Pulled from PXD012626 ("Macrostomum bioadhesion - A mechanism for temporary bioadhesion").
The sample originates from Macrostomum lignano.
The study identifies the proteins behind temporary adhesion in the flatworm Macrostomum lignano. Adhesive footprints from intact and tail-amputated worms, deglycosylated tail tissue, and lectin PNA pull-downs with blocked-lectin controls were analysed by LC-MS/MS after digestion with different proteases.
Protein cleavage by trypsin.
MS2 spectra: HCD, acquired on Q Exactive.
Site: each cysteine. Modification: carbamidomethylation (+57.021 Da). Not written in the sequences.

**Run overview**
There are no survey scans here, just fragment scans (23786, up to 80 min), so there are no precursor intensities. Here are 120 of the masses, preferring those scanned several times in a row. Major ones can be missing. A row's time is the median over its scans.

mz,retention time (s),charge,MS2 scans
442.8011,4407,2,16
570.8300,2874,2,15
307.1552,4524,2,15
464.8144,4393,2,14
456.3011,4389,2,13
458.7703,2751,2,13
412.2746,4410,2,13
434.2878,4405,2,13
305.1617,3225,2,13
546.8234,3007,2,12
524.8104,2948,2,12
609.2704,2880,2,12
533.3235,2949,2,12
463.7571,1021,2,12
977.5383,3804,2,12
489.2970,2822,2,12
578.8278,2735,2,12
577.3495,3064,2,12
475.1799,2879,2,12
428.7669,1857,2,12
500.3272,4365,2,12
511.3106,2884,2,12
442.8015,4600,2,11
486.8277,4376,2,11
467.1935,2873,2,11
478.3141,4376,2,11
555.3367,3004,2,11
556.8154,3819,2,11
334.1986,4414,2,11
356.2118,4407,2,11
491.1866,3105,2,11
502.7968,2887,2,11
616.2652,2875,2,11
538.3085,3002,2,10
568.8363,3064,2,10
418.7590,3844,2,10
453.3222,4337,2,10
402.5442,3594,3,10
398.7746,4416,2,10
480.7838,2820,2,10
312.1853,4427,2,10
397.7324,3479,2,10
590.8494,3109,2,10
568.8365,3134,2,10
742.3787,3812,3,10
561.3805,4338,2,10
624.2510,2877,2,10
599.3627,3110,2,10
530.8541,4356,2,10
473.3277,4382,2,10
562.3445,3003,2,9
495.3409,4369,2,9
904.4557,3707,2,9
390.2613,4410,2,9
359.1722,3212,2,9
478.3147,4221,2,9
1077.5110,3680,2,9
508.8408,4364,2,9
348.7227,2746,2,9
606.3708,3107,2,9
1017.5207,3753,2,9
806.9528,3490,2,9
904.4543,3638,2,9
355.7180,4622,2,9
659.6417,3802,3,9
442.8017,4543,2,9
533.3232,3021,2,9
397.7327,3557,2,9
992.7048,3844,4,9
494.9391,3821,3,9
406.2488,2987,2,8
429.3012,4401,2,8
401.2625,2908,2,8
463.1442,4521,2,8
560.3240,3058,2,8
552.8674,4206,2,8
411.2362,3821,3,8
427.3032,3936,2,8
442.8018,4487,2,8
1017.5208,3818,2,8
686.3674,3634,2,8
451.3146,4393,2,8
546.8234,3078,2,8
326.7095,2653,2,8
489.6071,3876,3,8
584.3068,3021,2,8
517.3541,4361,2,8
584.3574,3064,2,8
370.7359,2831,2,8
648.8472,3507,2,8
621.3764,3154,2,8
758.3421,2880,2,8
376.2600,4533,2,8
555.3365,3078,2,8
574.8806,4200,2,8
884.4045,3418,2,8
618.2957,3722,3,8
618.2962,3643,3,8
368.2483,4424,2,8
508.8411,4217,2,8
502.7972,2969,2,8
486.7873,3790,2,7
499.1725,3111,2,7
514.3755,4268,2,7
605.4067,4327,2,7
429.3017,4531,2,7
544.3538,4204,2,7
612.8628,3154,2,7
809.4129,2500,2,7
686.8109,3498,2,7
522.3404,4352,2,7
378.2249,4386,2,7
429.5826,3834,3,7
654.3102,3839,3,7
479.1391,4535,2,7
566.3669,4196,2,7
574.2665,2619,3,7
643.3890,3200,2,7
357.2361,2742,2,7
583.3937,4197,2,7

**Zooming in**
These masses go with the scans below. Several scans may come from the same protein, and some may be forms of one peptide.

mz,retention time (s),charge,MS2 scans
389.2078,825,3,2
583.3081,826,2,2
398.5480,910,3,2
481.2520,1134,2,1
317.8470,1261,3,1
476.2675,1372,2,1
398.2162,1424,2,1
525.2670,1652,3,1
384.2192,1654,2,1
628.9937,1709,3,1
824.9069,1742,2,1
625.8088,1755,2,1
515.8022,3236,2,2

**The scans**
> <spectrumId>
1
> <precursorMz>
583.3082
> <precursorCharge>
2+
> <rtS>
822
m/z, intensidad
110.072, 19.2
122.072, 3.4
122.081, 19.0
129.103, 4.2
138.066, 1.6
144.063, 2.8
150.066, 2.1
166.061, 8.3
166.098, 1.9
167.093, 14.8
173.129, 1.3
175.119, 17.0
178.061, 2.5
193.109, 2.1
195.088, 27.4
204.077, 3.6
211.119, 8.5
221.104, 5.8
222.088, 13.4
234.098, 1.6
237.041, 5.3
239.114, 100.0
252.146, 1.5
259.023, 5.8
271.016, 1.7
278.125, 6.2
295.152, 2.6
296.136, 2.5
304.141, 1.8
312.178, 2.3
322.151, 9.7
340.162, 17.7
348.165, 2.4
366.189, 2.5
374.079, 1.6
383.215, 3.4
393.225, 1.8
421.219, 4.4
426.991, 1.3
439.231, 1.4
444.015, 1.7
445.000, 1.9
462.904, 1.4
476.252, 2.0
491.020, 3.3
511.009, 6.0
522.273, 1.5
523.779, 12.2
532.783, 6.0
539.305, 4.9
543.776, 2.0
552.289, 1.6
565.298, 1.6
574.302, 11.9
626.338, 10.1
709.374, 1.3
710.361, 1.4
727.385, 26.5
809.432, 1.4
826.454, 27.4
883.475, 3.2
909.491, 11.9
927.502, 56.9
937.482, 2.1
Peptide matches:
* THTVTSGVAHR (99%)
From: Propionyl-CoA carboxylase beta chain, mitochondrial (BOX15_Mlig032628g2, A0A267E0L9)
Interpreted peaks:
175.119 → y1
312.178 → y2
383.215 → y3
539.305 → y5
626.338 → y6
727.385 → y7
826.454 → y8
927.502 → y9
532.783 → y10²⁺
239.114 → b2
340.162 → b3
439.231 → b4
295.152 → y2-NH3
366.189 → y3-NH3
709.374 → y7-H2O
710.361 → y7-NH3
809.432 → y8-NH3
909.491 → y9-H2O
523.779 → y10-H2O²⁺
221.104 → b2-H2O
322.151 → b3-H2O
421.219 → b4-H2O
522.273 → b5-H2O
211.119 → a2
574.302 → p-H2O²⁺
110.072 → imm H

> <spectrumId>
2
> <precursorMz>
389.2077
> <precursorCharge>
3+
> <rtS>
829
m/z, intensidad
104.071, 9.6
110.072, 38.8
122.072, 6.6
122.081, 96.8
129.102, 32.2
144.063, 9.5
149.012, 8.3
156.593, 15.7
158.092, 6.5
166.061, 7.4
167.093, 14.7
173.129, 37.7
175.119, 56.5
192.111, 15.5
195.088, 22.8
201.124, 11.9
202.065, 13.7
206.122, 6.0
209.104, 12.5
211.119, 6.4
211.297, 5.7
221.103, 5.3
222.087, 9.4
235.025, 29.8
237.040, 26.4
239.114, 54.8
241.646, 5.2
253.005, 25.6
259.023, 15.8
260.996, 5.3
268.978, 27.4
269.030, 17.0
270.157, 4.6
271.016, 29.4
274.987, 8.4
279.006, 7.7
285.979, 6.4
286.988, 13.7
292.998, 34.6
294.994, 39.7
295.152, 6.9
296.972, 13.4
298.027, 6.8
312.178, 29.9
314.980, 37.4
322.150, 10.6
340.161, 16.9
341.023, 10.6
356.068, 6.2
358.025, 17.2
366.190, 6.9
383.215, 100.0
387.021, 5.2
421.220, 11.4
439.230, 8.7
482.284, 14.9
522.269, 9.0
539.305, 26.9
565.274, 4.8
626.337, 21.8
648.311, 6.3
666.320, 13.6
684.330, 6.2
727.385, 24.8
The same neutral mass as scan 1, in a different charge state and at about the same time. Recurring here: that scan's b3, b4, y1, y2, y3, y5, y6 and y7.
Peptide matches:
* THTVTSGVAHR (99%)
From: Propionyl-CoA carboxylase beta chain, mitochondrial (BOX15_Mlig032628g2, A0A267E0L9)
Interpreted peaks:
175.119 → y1
312.178 → y2
156.593 → y2²⁺
383.215 → y3
192.111 → y3²⁺
482.284 → y4
241.646 → y4²⁺
539.305 → y5
270.157 → y5²⁺
626.337 → y6
727.385 → y7
239.114 → b2
340.161 → b3
439.230 → b4
684.330 → b7
158.092 → y1-NH3
295.152 → y2-NH3
366.190 → y3-NH3
221.103 → b2-H2O
322.150 → b3-H2O
421.220 → b4-H2O
522.269 → b5-H2O
666.320 → b7-H2O
211.119 → a2
173.129 → int. TV-CO
201.124 → int. TV
209.104 → int. AH
110.072 → imm H

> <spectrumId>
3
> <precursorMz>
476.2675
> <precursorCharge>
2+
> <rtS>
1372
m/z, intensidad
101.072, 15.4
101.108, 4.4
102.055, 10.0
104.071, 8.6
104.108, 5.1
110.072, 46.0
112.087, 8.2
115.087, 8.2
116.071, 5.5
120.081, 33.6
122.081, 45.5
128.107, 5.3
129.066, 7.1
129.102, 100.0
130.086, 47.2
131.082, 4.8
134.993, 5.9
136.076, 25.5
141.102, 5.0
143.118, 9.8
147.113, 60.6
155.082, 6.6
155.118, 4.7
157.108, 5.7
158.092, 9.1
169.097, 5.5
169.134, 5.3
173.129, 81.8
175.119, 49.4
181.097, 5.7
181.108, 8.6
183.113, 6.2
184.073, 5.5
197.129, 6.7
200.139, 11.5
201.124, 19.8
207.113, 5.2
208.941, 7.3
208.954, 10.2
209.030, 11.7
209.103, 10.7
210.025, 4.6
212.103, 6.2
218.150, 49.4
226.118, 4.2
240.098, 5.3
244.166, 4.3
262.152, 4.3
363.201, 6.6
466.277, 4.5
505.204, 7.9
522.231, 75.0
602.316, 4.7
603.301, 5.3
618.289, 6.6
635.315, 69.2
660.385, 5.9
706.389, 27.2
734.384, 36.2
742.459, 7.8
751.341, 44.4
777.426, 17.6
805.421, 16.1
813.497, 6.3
Peptide matches:
* RYSDLVAK (98%)
From: a variant or close relative of Small ribosomal subunit protein uS13 (A0A1I8F228)
Interpreted peaks:
147.113 → y1
218.150 → y2
522.231 → b4
635.315 → b5
734.384 → b6
805.421 → b7
129.102 → y1-H2O
130.086 → y1-NH3
200.139 → y2-H2O
201.124 → y2-NH3
505.204 → b4-NH3
618.289 → b5-NH3
706.389 → a6
777.426 → a7
101.108 → imm K
112.087 → imm R-NH3
136.076 → imm Y

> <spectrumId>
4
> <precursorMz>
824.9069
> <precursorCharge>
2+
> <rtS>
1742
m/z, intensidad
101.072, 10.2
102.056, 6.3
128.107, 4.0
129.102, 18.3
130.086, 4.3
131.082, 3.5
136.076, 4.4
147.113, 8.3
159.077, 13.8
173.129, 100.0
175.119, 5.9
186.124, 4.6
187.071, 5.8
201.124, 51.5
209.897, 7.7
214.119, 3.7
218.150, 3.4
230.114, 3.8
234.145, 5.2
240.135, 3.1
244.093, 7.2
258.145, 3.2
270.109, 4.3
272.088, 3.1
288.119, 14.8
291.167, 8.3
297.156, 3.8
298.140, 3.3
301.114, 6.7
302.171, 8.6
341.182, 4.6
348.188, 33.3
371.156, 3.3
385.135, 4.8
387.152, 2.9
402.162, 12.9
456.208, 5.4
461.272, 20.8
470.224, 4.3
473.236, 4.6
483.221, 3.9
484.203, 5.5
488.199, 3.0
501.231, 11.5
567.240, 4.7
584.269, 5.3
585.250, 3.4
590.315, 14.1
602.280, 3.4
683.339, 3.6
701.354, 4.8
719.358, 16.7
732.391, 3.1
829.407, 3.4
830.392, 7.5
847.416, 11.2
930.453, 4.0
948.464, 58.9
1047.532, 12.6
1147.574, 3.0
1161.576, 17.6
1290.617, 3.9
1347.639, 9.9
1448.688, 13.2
Peptide matches:
* TVTGENVTQEELGGSK (99%)
From: Propionyl-CoA carboxylase beta chain, mitochondrial (BOX15_Mlig032628g2, A0A267E0L9)
Interpreted peaks:
147.113 → y1
234.145 → y2
291.167 → y3
348.188 → y4
461.272 → y5
590.315 → y6
719.358 → y7
847.416 → y8
948.464 → y9
1047.532 → y10
1161.576 → y11
1290.617 → y12
1347.639 → y13
1448.688 → y14
201.124 → b2
302.171 → b3
602.280 → b6
930.453 → b9
129.102 → y1-H2O
130.086 → y1-NH3
829.407 → y8-H2O
830.392 → y8-NH3
341.182 → b4-H2O
470.224 → b5-H2O
584.269 → b6-H2O
585.250 → b6-NH3
683.339 → b7-H2O
173.129 → a2
131.082 → int. TG-CO
159.077 → int. TG
186.124 → int. NV-CO
187.071 → int. GE
214.119 → int. NV
230.114 → int. TQ
240.135 → int. VTG-H2O
244.093 → int. EN
258.145 → int. VTG
270.109 → int. TGE-H2O
288.119 → int. TGE
301.114 → int. GEN
387.152 → int. QEE
402.162 → int. TGEN
488.199 → int. TQEE
101.072 → imm Q
102.056 → imm E

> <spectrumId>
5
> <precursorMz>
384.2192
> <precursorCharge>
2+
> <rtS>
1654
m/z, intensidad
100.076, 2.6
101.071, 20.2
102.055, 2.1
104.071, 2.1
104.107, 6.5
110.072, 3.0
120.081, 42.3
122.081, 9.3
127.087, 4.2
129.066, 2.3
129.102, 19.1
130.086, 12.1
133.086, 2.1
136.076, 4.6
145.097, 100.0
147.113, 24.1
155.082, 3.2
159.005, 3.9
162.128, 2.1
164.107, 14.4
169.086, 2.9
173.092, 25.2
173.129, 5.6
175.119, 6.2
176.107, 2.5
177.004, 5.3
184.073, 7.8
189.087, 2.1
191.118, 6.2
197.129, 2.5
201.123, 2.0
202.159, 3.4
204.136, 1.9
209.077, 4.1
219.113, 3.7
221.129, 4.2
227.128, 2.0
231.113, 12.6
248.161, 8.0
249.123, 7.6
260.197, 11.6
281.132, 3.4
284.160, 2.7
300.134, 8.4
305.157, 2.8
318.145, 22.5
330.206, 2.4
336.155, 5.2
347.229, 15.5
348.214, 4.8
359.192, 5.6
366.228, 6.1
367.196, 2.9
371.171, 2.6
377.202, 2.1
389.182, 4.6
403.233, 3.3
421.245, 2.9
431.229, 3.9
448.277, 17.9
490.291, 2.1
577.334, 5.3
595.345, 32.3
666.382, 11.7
Peptide matches:
* TAFTSIK (99%)
From: Small ribosomal subunit protein uS13 (A0A1I8F228)
Interpreted peaks:
147.113 → y1
260.197 → y2
347.229 → y3
448.277 → y4
595.345 → y5
666.382 → y6
173.092 → b2
129.102 → y1-H2O
130.086 → y1-NH3
330.206 → y3-NH3
577.334 → y5-H2O
155.082 → b2-H2O
145.097 → a2
173.129 → int. SI-CO
189.087 → int. TS
191.118 → int. AF-CO
201.123 → int. SI
219.113 → int. AF
221.129 → int. FT-CO
231.113 → int. FT-H2O
249.123 → int. FT
318.145 → int. FTS-H2O
336.155 → int. FTS
120.081 → imm F

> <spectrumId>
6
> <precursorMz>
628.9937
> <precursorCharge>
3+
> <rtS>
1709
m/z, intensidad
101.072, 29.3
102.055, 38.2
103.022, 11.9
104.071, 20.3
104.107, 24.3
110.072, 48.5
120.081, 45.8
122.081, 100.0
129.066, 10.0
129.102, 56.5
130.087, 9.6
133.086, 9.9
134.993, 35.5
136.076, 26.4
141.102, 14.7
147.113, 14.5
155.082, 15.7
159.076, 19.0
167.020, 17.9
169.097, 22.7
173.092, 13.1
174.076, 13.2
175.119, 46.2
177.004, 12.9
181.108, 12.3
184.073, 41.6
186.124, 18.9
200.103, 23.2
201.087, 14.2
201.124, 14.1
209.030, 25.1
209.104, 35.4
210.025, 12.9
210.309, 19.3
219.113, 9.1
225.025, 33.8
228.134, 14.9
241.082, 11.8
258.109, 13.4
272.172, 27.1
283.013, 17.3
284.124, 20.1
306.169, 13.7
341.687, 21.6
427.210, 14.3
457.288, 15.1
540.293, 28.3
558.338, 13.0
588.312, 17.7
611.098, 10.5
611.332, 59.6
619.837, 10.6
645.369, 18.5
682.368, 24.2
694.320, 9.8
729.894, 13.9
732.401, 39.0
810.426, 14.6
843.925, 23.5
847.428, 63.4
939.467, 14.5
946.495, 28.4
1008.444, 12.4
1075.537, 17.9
Peptide matches:
* HAAFLAAQEVDSSTGKPR (99%)
From: gamma-glutamylcyclotransferase (A0A1I8IBN7)
Interpreted peaks:
175.119 → y1
272.172 → y2
457.288 → y4
558.338 → y5
645.369 → y6
732.401 → y7
847.428 → y8
946.495 → y9
1075.537 → y10
209.104 → b2
427.210 → b4
540.293 → b5
611.332 → b6
306.169 → b6²⁺
682.368 → b7
341.687 → b7²⁺
810.426 → b8
939.467 → b9
181.108 → a2
159.076 → int. TG
186.124 → int. GK
200.103 → int. AQ
219.113 → int. AF
258.109 → int. QE
101.072 → imm Q
102.055 → imm E
110.072 → imm H
120.081 → imm F

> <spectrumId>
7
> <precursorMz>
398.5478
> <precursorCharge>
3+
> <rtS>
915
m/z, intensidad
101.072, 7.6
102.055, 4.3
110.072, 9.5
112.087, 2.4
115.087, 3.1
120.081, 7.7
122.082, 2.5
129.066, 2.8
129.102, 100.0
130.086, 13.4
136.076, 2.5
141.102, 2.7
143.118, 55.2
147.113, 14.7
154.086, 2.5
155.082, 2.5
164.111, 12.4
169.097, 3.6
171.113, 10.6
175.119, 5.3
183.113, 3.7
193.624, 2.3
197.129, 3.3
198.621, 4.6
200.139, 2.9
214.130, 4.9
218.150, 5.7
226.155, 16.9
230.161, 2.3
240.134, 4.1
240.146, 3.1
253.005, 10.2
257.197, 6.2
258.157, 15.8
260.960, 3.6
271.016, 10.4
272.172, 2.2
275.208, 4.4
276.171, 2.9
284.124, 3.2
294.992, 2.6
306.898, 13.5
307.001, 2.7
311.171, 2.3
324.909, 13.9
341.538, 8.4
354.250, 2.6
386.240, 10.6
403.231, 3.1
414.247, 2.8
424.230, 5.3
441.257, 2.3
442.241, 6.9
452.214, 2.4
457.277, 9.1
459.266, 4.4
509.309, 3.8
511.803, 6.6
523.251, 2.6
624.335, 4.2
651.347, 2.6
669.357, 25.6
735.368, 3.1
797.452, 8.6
Peptide matches:
* RTPSQDSFKK (99%)
From: UTP--glucose-1-phosphate uridylyltransferase (A0A1I8GBX9)
Interpreted peaks:
147.113 → y1
275.208 → y2
509.309 → y4
624.335 → y5
258.157 → b2
442.241 → b4
129.102 → y1-H2O
130.086 → y1-NH3
257.197 → y2-H2O
735.368 → y6-NH3
240.146 → b2-H2O
424.230 → b4-H2O
230.161 → a2
414.247 → a4
101.072 → imm Q
112.087 → imm R-NH3
120.081 → imm F
Likely co-fragmented peptide: AVPKKPDAPAAK/3 at m/z 398.24, with b2 171.113, y2 218.150, y4 386.240, y5 457.277, y7 669.357, y8 797.452

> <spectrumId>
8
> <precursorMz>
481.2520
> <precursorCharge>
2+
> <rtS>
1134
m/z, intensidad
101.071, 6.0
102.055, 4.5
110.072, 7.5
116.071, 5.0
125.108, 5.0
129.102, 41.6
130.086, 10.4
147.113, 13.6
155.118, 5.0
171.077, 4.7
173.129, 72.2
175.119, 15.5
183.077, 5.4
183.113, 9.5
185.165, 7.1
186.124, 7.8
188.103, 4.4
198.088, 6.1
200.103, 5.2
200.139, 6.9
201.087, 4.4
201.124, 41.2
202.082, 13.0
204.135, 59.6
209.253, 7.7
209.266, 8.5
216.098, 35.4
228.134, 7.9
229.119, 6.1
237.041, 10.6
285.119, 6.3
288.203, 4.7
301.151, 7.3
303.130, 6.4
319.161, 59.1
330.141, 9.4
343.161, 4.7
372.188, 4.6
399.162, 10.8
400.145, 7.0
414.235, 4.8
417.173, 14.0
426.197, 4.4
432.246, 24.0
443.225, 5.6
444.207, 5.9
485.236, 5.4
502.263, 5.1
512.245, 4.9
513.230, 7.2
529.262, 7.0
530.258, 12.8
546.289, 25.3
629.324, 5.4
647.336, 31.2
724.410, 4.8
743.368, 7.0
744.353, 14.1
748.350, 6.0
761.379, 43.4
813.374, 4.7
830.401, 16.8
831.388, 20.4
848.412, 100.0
Peptide matches:
* ISNTNIDGK (99%)
From: Small ribosomal subunit protein uS13 (A0A1I8F228)
Interpreted peaks:
147.113 → y1
204.135 → y2
319.161 → y3
432.246 → y4
546.289 → y5
647.336 → y6
761.379 → y7
848.412 → y8
201.124 → b2
530.258 → b5
129.102 → y1-H2O
130.086 → y1-NH3
186.124 → y2-H2O
301.151 → y3-H2O
414.235 → y4-H2O
529.262 → y5-NH3
629.324 → y6-H2O
743.368 → y7-H2O
744.353 → y7-NH3
372.188 → y7-H2O²⁺
830.401 → y8-H2O
831.388 → y8-NH3
183.113 → b2-H2O
512.245 → b5-H2O
513.230 → b5-NH3
173.129 → a2
502.263 → a5
188.103 → int. NT-CO
198.088 → int. NT-H2O
200.139 → int. NI-CO
202.082 → int. SN
216.098 → int. NT
228.134 → int. NI
229.119 → int. ID
285.119 → int. SNT-H2O
303.130 → int. SNT
330.141 → int. NTN
343.161 → int. NID
417.173 → int. SNTN
443.225 → int. NTNI
444.207 → int. TNID

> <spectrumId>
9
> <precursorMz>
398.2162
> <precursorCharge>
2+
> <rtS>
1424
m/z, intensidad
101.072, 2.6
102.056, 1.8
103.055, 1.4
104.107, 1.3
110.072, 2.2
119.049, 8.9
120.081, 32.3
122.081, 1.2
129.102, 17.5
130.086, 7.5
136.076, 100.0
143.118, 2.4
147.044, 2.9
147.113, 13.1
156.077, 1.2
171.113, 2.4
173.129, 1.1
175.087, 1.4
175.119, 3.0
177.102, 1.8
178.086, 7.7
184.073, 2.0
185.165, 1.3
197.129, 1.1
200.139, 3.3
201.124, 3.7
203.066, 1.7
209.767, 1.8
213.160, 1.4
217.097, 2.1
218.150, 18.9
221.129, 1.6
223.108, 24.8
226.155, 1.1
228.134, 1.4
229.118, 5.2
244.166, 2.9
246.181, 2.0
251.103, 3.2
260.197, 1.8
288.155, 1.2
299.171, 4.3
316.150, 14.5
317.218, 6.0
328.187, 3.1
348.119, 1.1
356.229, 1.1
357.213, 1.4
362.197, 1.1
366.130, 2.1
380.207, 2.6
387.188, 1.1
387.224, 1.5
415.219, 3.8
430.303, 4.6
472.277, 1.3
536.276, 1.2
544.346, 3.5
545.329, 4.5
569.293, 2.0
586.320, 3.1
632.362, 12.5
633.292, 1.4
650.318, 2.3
Against scan 3, this peptide measures about 156.10 Da lighter. Shared peaks include scan 3's y1 and y2. Moved by the same mass: scan 3's b4 to 366.130 (b3 here).
Peptide matches:
* YSDLVAK (99%)
From: a variant or close relative of Small ribosomal subunit protein uS13 (A0A1I8F228)
Interpreted peaks:
147.113 → y1
218.150 → y2
317.218 → y3
430.303 → y4
545.329 → y5
632.362 → y6
251.103 → b2
366.130 → b3
129.102 → y1-H2O
130.086 → y1-NH3
200.139 → y2-H2O
201.124 → y2-NH3
348.119 → b3-H2O
223.108 → a2
143.118 → int. VA-CO
171.113 → int. VA
185.165 → int. LV-CO
203.066 → int. SD
213.160 → int. LV
229.118 → int. DL
316.150 → int. SDL
328.187 → int. DLV
415.219 → int. SDLV
136.076 → imm Y

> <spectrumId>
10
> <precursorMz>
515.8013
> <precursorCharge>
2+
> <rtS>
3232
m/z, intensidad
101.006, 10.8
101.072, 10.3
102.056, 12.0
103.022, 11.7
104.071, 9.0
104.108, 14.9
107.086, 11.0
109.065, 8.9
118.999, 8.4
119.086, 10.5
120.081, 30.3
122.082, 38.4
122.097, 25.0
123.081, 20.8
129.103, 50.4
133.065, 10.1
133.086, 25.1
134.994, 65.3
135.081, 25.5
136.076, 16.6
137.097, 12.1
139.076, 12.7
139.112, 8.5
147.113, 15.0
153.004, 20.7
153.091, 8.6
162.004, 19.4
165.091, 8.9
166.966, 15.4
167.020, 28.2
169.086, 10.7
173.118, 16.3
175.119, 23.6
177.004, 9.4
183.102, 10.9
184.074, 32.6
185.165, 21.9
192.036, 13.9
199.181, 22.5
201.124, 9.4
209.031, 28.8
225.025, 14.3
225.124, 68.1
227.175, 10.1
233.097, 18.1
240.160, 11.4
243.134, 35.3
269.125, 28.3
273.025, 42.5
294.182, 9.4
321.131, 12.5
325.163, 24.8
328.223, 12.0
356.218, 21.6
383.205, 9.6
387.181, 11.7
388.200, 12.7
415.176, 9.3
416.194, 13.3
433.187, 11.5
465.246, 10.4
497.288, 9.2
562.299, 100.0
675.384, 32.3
Peptide matches:
* [Acetyl]-SLIIPGNFK (99%)
From: Small ribosomal subunit protein uS13 (A0A1I8F228)
Interpreted peaks:
147.113 → y1
294.182 → y2
465.246 → y4
562.299 → y5
675.384 → y6
243.134 → b2
356.218 → b3
129.103 → y1-H2O
225.124 → b2-H2O
102.056 → a1
328.223 → a3
269.125 → int. PGN
416.194 → int. PGNF
120.081 → imm F

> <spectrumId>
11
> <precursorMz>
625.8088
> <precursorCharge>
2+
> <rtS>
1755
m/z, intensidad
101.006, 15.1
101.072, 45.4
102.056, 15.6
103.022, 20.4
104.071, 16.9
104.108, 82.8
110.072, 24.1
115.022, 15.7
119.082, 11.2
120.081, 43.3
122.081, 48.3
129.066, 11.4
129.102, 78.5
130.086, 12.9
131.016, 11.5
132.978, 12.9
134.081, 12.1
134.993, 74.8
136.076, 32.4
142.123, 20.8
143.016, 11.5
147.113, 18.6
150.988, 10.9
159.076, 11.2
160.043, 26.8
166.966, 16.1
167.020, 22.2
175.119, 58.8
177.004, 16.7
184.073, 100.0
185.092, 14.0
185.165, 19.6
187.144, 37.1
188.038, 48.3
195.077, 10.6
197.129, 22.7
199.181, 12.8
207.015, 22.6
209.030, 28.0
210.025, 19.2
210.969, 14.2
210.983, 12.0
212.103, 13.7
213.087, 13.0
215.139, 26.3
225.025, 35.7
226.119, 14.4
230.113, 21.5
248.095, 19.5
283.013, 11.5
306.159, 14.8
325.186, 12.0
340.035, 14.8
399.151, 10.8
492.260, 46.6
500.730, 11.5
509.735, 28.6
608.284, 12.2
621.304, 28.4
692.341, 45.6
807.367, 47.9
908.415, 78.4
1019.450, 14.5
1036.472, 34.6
Peptide matches:
* LTQTDAESVMR (99%)
From: UTP--glucose-1-phosphate uridylyltransferase (A0A1I8GBX9)
Interpreted peaks:
175.119 → y1
306.159 → y2
492.260 → y4
621.304 → y5
692.341 → y6
807.367 → y7
908.415 → y8
1036.472 → y9
215.139 → b2
1019.450 → y9-NH3
509.735 → y9-H2O²⁺
197.129 → b2-H2O
325.186 → b3-H2O
187.144 → a2
101.072 → imm Q
102.056 → imm E

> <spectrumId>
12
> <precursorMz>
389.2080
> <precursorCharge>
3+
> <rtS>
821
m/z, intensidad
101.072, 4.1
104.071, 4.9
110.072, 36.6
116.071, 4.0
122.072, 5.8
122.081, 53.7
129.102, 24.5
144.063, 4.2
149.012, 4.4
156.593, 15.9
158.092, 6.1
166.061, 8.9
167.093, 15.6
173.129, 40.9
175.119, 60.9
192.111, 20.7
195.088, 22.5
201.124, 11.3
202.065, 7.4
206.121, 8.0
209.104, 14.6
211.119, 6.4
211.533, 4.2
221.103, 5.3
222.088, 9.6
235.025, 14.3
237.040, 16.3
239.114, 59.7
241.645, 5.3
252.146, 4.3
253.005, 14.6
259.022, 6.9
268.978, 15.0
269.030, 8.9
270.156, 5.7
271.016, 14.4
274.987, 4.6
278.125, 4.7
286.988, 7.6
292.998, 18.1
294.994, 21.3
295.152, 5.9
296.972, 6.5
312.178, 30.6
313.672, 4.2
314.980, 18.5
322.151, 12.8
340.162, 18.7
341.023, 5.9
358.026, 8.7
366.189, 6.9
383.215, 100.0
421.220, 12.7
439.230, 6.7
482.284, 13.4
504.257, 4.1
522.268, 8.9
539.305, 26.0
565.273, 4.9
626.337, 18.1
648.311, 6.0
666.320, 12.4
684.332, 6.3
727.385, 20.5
Same neutral mass as scan 1, at another charge and at about the same time. Recurring here: that scan's b3, b4, y1, y2, y3, y5, y6 and y7.
Peptide matches:
* THTVTSGVAHR (99%)
From: Propionyl-CoA carboxylase beta chain, mitochondrial (BOX15_Mlig032628g2, A0A267E0L9)
Interpreted peaks:
175.119 → y1
312.178 → y2
156.593 → y2²⁺
383.215 → y3
192.111 → y3²⁺
482.284 → y4
241.645 → y4²⁺
539.305 → y5
270.156 → y5²⁺
626.337 → y6
313.672 → y6²⁺
727.385 → y7
239.114 → b2
340.162 → b3
439.230 → b4
684.332 → b7
158.092 → y1-NH3
295.152 → y2-NH3
366.189 → y3-NH3
221.103 → b2-H2O
322.151 → b3-H2O
421.220 → b4-H2O
522.268 → b5-H2O
666.320 → b7-H2O
211.119 → a2
173.129 → int. TV-CO
201.124 → int. TV
209.104 → int. AH
110.072 → imm H

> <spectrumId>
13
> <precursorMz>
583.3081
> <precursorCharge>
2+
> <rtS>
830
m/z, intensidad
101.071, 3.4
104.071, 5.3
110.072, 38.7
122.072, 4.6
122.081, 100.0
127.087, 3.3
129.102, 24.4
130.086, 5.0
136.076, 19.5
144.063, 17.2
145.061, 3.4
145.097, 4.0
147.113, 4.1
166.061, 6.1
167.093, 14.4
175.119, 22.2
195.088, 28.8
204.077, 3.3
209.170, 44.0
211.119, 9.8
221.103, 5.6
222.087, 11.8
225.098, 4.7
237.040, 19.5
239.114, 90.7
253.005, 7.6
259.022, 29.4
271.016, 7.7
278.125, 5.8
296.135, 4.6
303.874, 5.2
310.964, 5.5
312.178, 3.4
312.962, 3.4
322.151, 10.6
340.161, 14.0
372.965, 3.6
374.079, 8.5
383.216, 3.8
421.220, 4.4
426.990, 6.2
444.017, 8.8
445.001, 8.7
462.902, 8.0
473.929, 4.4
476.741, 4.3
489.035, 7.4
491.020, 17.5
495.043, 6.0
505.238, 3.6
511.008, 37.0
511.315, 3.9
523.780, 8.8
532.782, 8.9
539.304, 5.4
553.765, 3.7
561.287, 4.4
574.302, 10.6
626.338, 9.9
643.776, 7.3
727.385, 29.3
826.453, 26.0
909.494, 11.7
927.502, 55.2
The same precursor as scan 1 and at about the same time. The peaks in common include scan 1's y2, y3, y5, y6, y7, y8, y9 and y10²⁺.
Peptide matches:
* THTVTSGVAHR (99%)
From: Propionyl-CoA carboxylase beta chain, mitochondrial (BOX15_Mlig032628g2, A0A267E0L9)
Interpreted peaks:
175.119 → y1
312.178 → y2
383.216 → y3
539.304 → y5
626.338 → y6
727.385 → y7
826.453 → y8
927.502 → y9
532.782 → y10²⁺
239.114 → b2
340.161 → b3
909.494 → y9-H2O
523.780 → y10-H2O²⁺
221.103 → b2-H2O
322.151 → b3-H2O
421.220 → b4-H2O
211.119 → a2
574.302 → p-H2O²⁺
145.061 → int. SG
110.072 → imm H

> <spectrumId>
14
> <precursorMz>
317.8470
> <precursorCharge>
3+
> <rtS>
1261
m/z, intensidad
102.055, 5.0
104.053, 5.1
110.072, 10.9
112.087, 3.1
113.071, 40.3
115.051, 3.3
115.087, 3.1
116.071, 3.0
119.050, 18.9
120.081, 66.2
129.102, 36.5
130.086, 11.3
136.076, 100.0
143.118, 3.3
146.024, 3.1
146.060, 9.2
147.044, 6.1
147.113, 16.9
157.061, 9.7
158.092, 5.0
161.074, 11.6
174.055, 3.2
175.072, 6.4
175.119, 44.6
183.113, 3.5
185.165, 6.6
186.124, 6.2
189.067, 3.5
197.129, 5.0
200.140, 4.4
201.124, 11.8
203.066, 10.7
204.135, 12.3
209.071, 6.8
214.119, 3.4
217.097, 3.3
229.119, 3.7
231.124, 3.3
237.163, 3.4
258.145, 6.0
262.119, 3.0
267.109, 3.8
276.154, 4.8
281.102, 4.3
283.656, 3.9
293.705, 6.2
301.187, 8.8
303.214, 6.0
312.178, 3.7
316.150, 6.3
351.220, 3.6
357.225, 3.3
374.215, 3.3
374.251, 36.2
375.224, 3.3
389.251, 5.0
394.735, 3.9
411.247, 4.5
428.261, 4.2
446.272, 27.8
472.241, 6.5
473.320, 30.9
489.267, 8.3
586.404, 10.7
Against scan 9, this peptide measures about 156.10 Da heavier. Moved by the same mass: scan 9's y1 to 303.214 (y2 here), y2 to 374.251 (y3 here), y3 to 473.320 (y4 here), y4 to 586.404 (y5 here).
Peptide matches:
* YSDLVAKR (99%)
From: a variant or close relative of Small ribosomal subunit protein uS13 (A0A1I8F228)
Interpreted peaks:
175.119 → y1
303.214 → y2
374.251 → y3
473.320 → y4
237.163 → y4²⁺
586.404 → y5
293.705 → y5²⁺
351.220 → y6²⁺
394.735 → y7²⁺
158.092 → y1-NH3
357.225 → y3-NH3
316.150 → int. SDL
112.087 → imm R-NH3
136.076 → imm Y

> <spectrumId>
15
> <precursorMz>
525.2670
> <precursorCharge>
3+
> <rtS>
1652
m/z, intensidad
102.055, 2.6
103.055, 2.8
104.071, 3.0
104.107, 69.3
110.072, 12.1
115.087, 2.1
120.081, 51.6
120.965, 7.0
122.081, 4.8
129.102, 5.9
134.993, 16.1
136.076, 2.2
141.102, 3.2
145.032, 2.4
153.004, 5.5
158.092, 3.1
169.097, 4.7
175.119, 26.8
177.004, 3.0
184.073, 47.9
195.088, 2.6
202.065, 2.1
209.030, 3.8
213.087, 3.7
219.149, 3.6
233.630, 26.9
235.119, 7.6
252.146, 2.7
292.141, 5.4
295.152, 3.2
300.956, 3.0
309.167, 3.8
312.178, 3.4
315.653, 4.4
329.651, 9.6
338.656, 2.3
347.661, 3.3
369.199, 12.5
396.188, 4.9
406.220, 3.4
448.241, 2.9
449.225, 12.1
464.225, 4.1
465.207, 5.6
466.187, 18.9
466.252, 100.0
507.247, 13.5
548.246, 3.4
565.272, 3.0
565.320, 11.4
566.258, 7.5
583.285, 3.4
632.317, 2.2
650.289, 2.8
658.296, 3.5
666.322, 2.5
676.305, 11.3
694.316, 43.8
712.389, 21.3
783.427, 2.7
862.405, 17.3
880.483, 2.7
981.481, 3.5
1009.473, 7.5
Peptide matches:
* [Acetyl]-STPHTQPAFVPGHR (99%)
From: UTP--glucose-1-phosphate uridylyltransferase (A0A1I8GBX9)
Interpreted peaks:
175.119 → y1
312.178 → y2
369.199 → y3
466.252 → y4
233.630 → y4²⁺
565.320 → y5
712.389 → y6
783.427 → y7
880.483 → y8
465.207 → b4
566.258 → b5
694.316 → b6
347.661 → b6²⁺
396.188 → b7²⁺
862.405 → b8
1009.473 → b9
158.092 → y1-NH3
295.152 → y2-NH3
448.241 → y4-H2O
449.225 → y4-NH3
213.087 → b2-H2O
548.246 → b5-H2O
676.305 → b6-H2O
338.656 → b6-H2O²⁺
102.055 → a1
666.322 → a6
981.481 → a9
141.102 → int. PA-CO
169.097 → int. PA
195.088 → int. GH
235.119 → int. PH
292.141 → int. PGH
464.225 → int. PHTQ
632.317 → int. PHTQPA
110.072 → imm H
120.081 → imm F

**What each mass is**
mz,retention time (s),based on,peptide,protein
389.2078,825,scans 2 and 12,THTVTSGVAHR,"Propionyl-CoA carboxylase beta chain, mitochondrial (A0A267E0L9)"
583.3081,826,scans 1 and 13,THTVTSGVAHR,"Propionyl-CoA carboxylase beta chain, mitochondrial (A0A267E0L9)"
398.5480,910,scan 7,RTPSQDSFKK,UTP--glucose-1-phosphate uridylyltransferase (A0A1I8GBX9)
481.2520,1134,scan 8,ISNTNIDGK,Small ribosomal subunit protein uS13 (A0A1I8F228)
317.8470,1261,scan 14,YSDLVAKR,a variant or close relative of Small ribosomal subunit protein uS13 (A0A1I8F228)
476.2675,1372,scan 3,RYSDLVAK,a variant or close relative of Small ribosomal subunit protein uS13 (A0A1I8F228)
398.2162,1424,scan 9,YSDLVAK,a variant or close relative of Small ribosomal subunit protein uS13 (A0A1I8F228)
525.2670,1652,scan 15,[Acetyl]-STPHTQPAFVPGHR,UTP--glucose-1-phosphate uridylyltransferase (A0A1I8GBX9)
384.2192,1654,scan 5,TAFTSIK,Small ribosomal subunit protein uS13 (A0A1I8F228)
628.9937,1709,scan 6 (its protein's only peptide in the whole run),HAAFLAAQEVDSSTGKPR,gamma-glutamylcyclotransferase (A0A1I8IBN7) (rests on one peptide)
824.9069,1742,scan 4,TVTGENVTQEELGGSK,"Propionyl-CoA carboxylase beta chain, mitochondrial (A0A267E0L9)"
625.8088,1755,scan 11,LTQTDAESVMR,UTP--glucose-1-phosphate uridylyltransferase (A0A1I8GBX9)
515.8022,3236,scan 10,[Acetyl]-SLIIPGNFK,Small ribosomal subunit protein uS13 (A0A1I8F228)

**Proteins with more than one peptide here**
- Scans 1, 2, 4, 12 and 13: 2 peptides of Propionyl-CoA carboxylase beta chain, mitochondrial (BOX15_Mlig032628g2, A0A267E0L9). These scans cover residues 232-258 of its 537 residues.
- Scans 3, 5, 8, 9, 10 and 14: 6 peptides of Small ribosomal subunit protein uS13 (A0A1I8F228) or of its close relatives.
- Scans 7, 11 and 15: 3 peptides of UTP--glucose-1-phosphate uridylyltransferase (A0A1I8GBX9). These scans cover residues 321-355 of its 543 residues.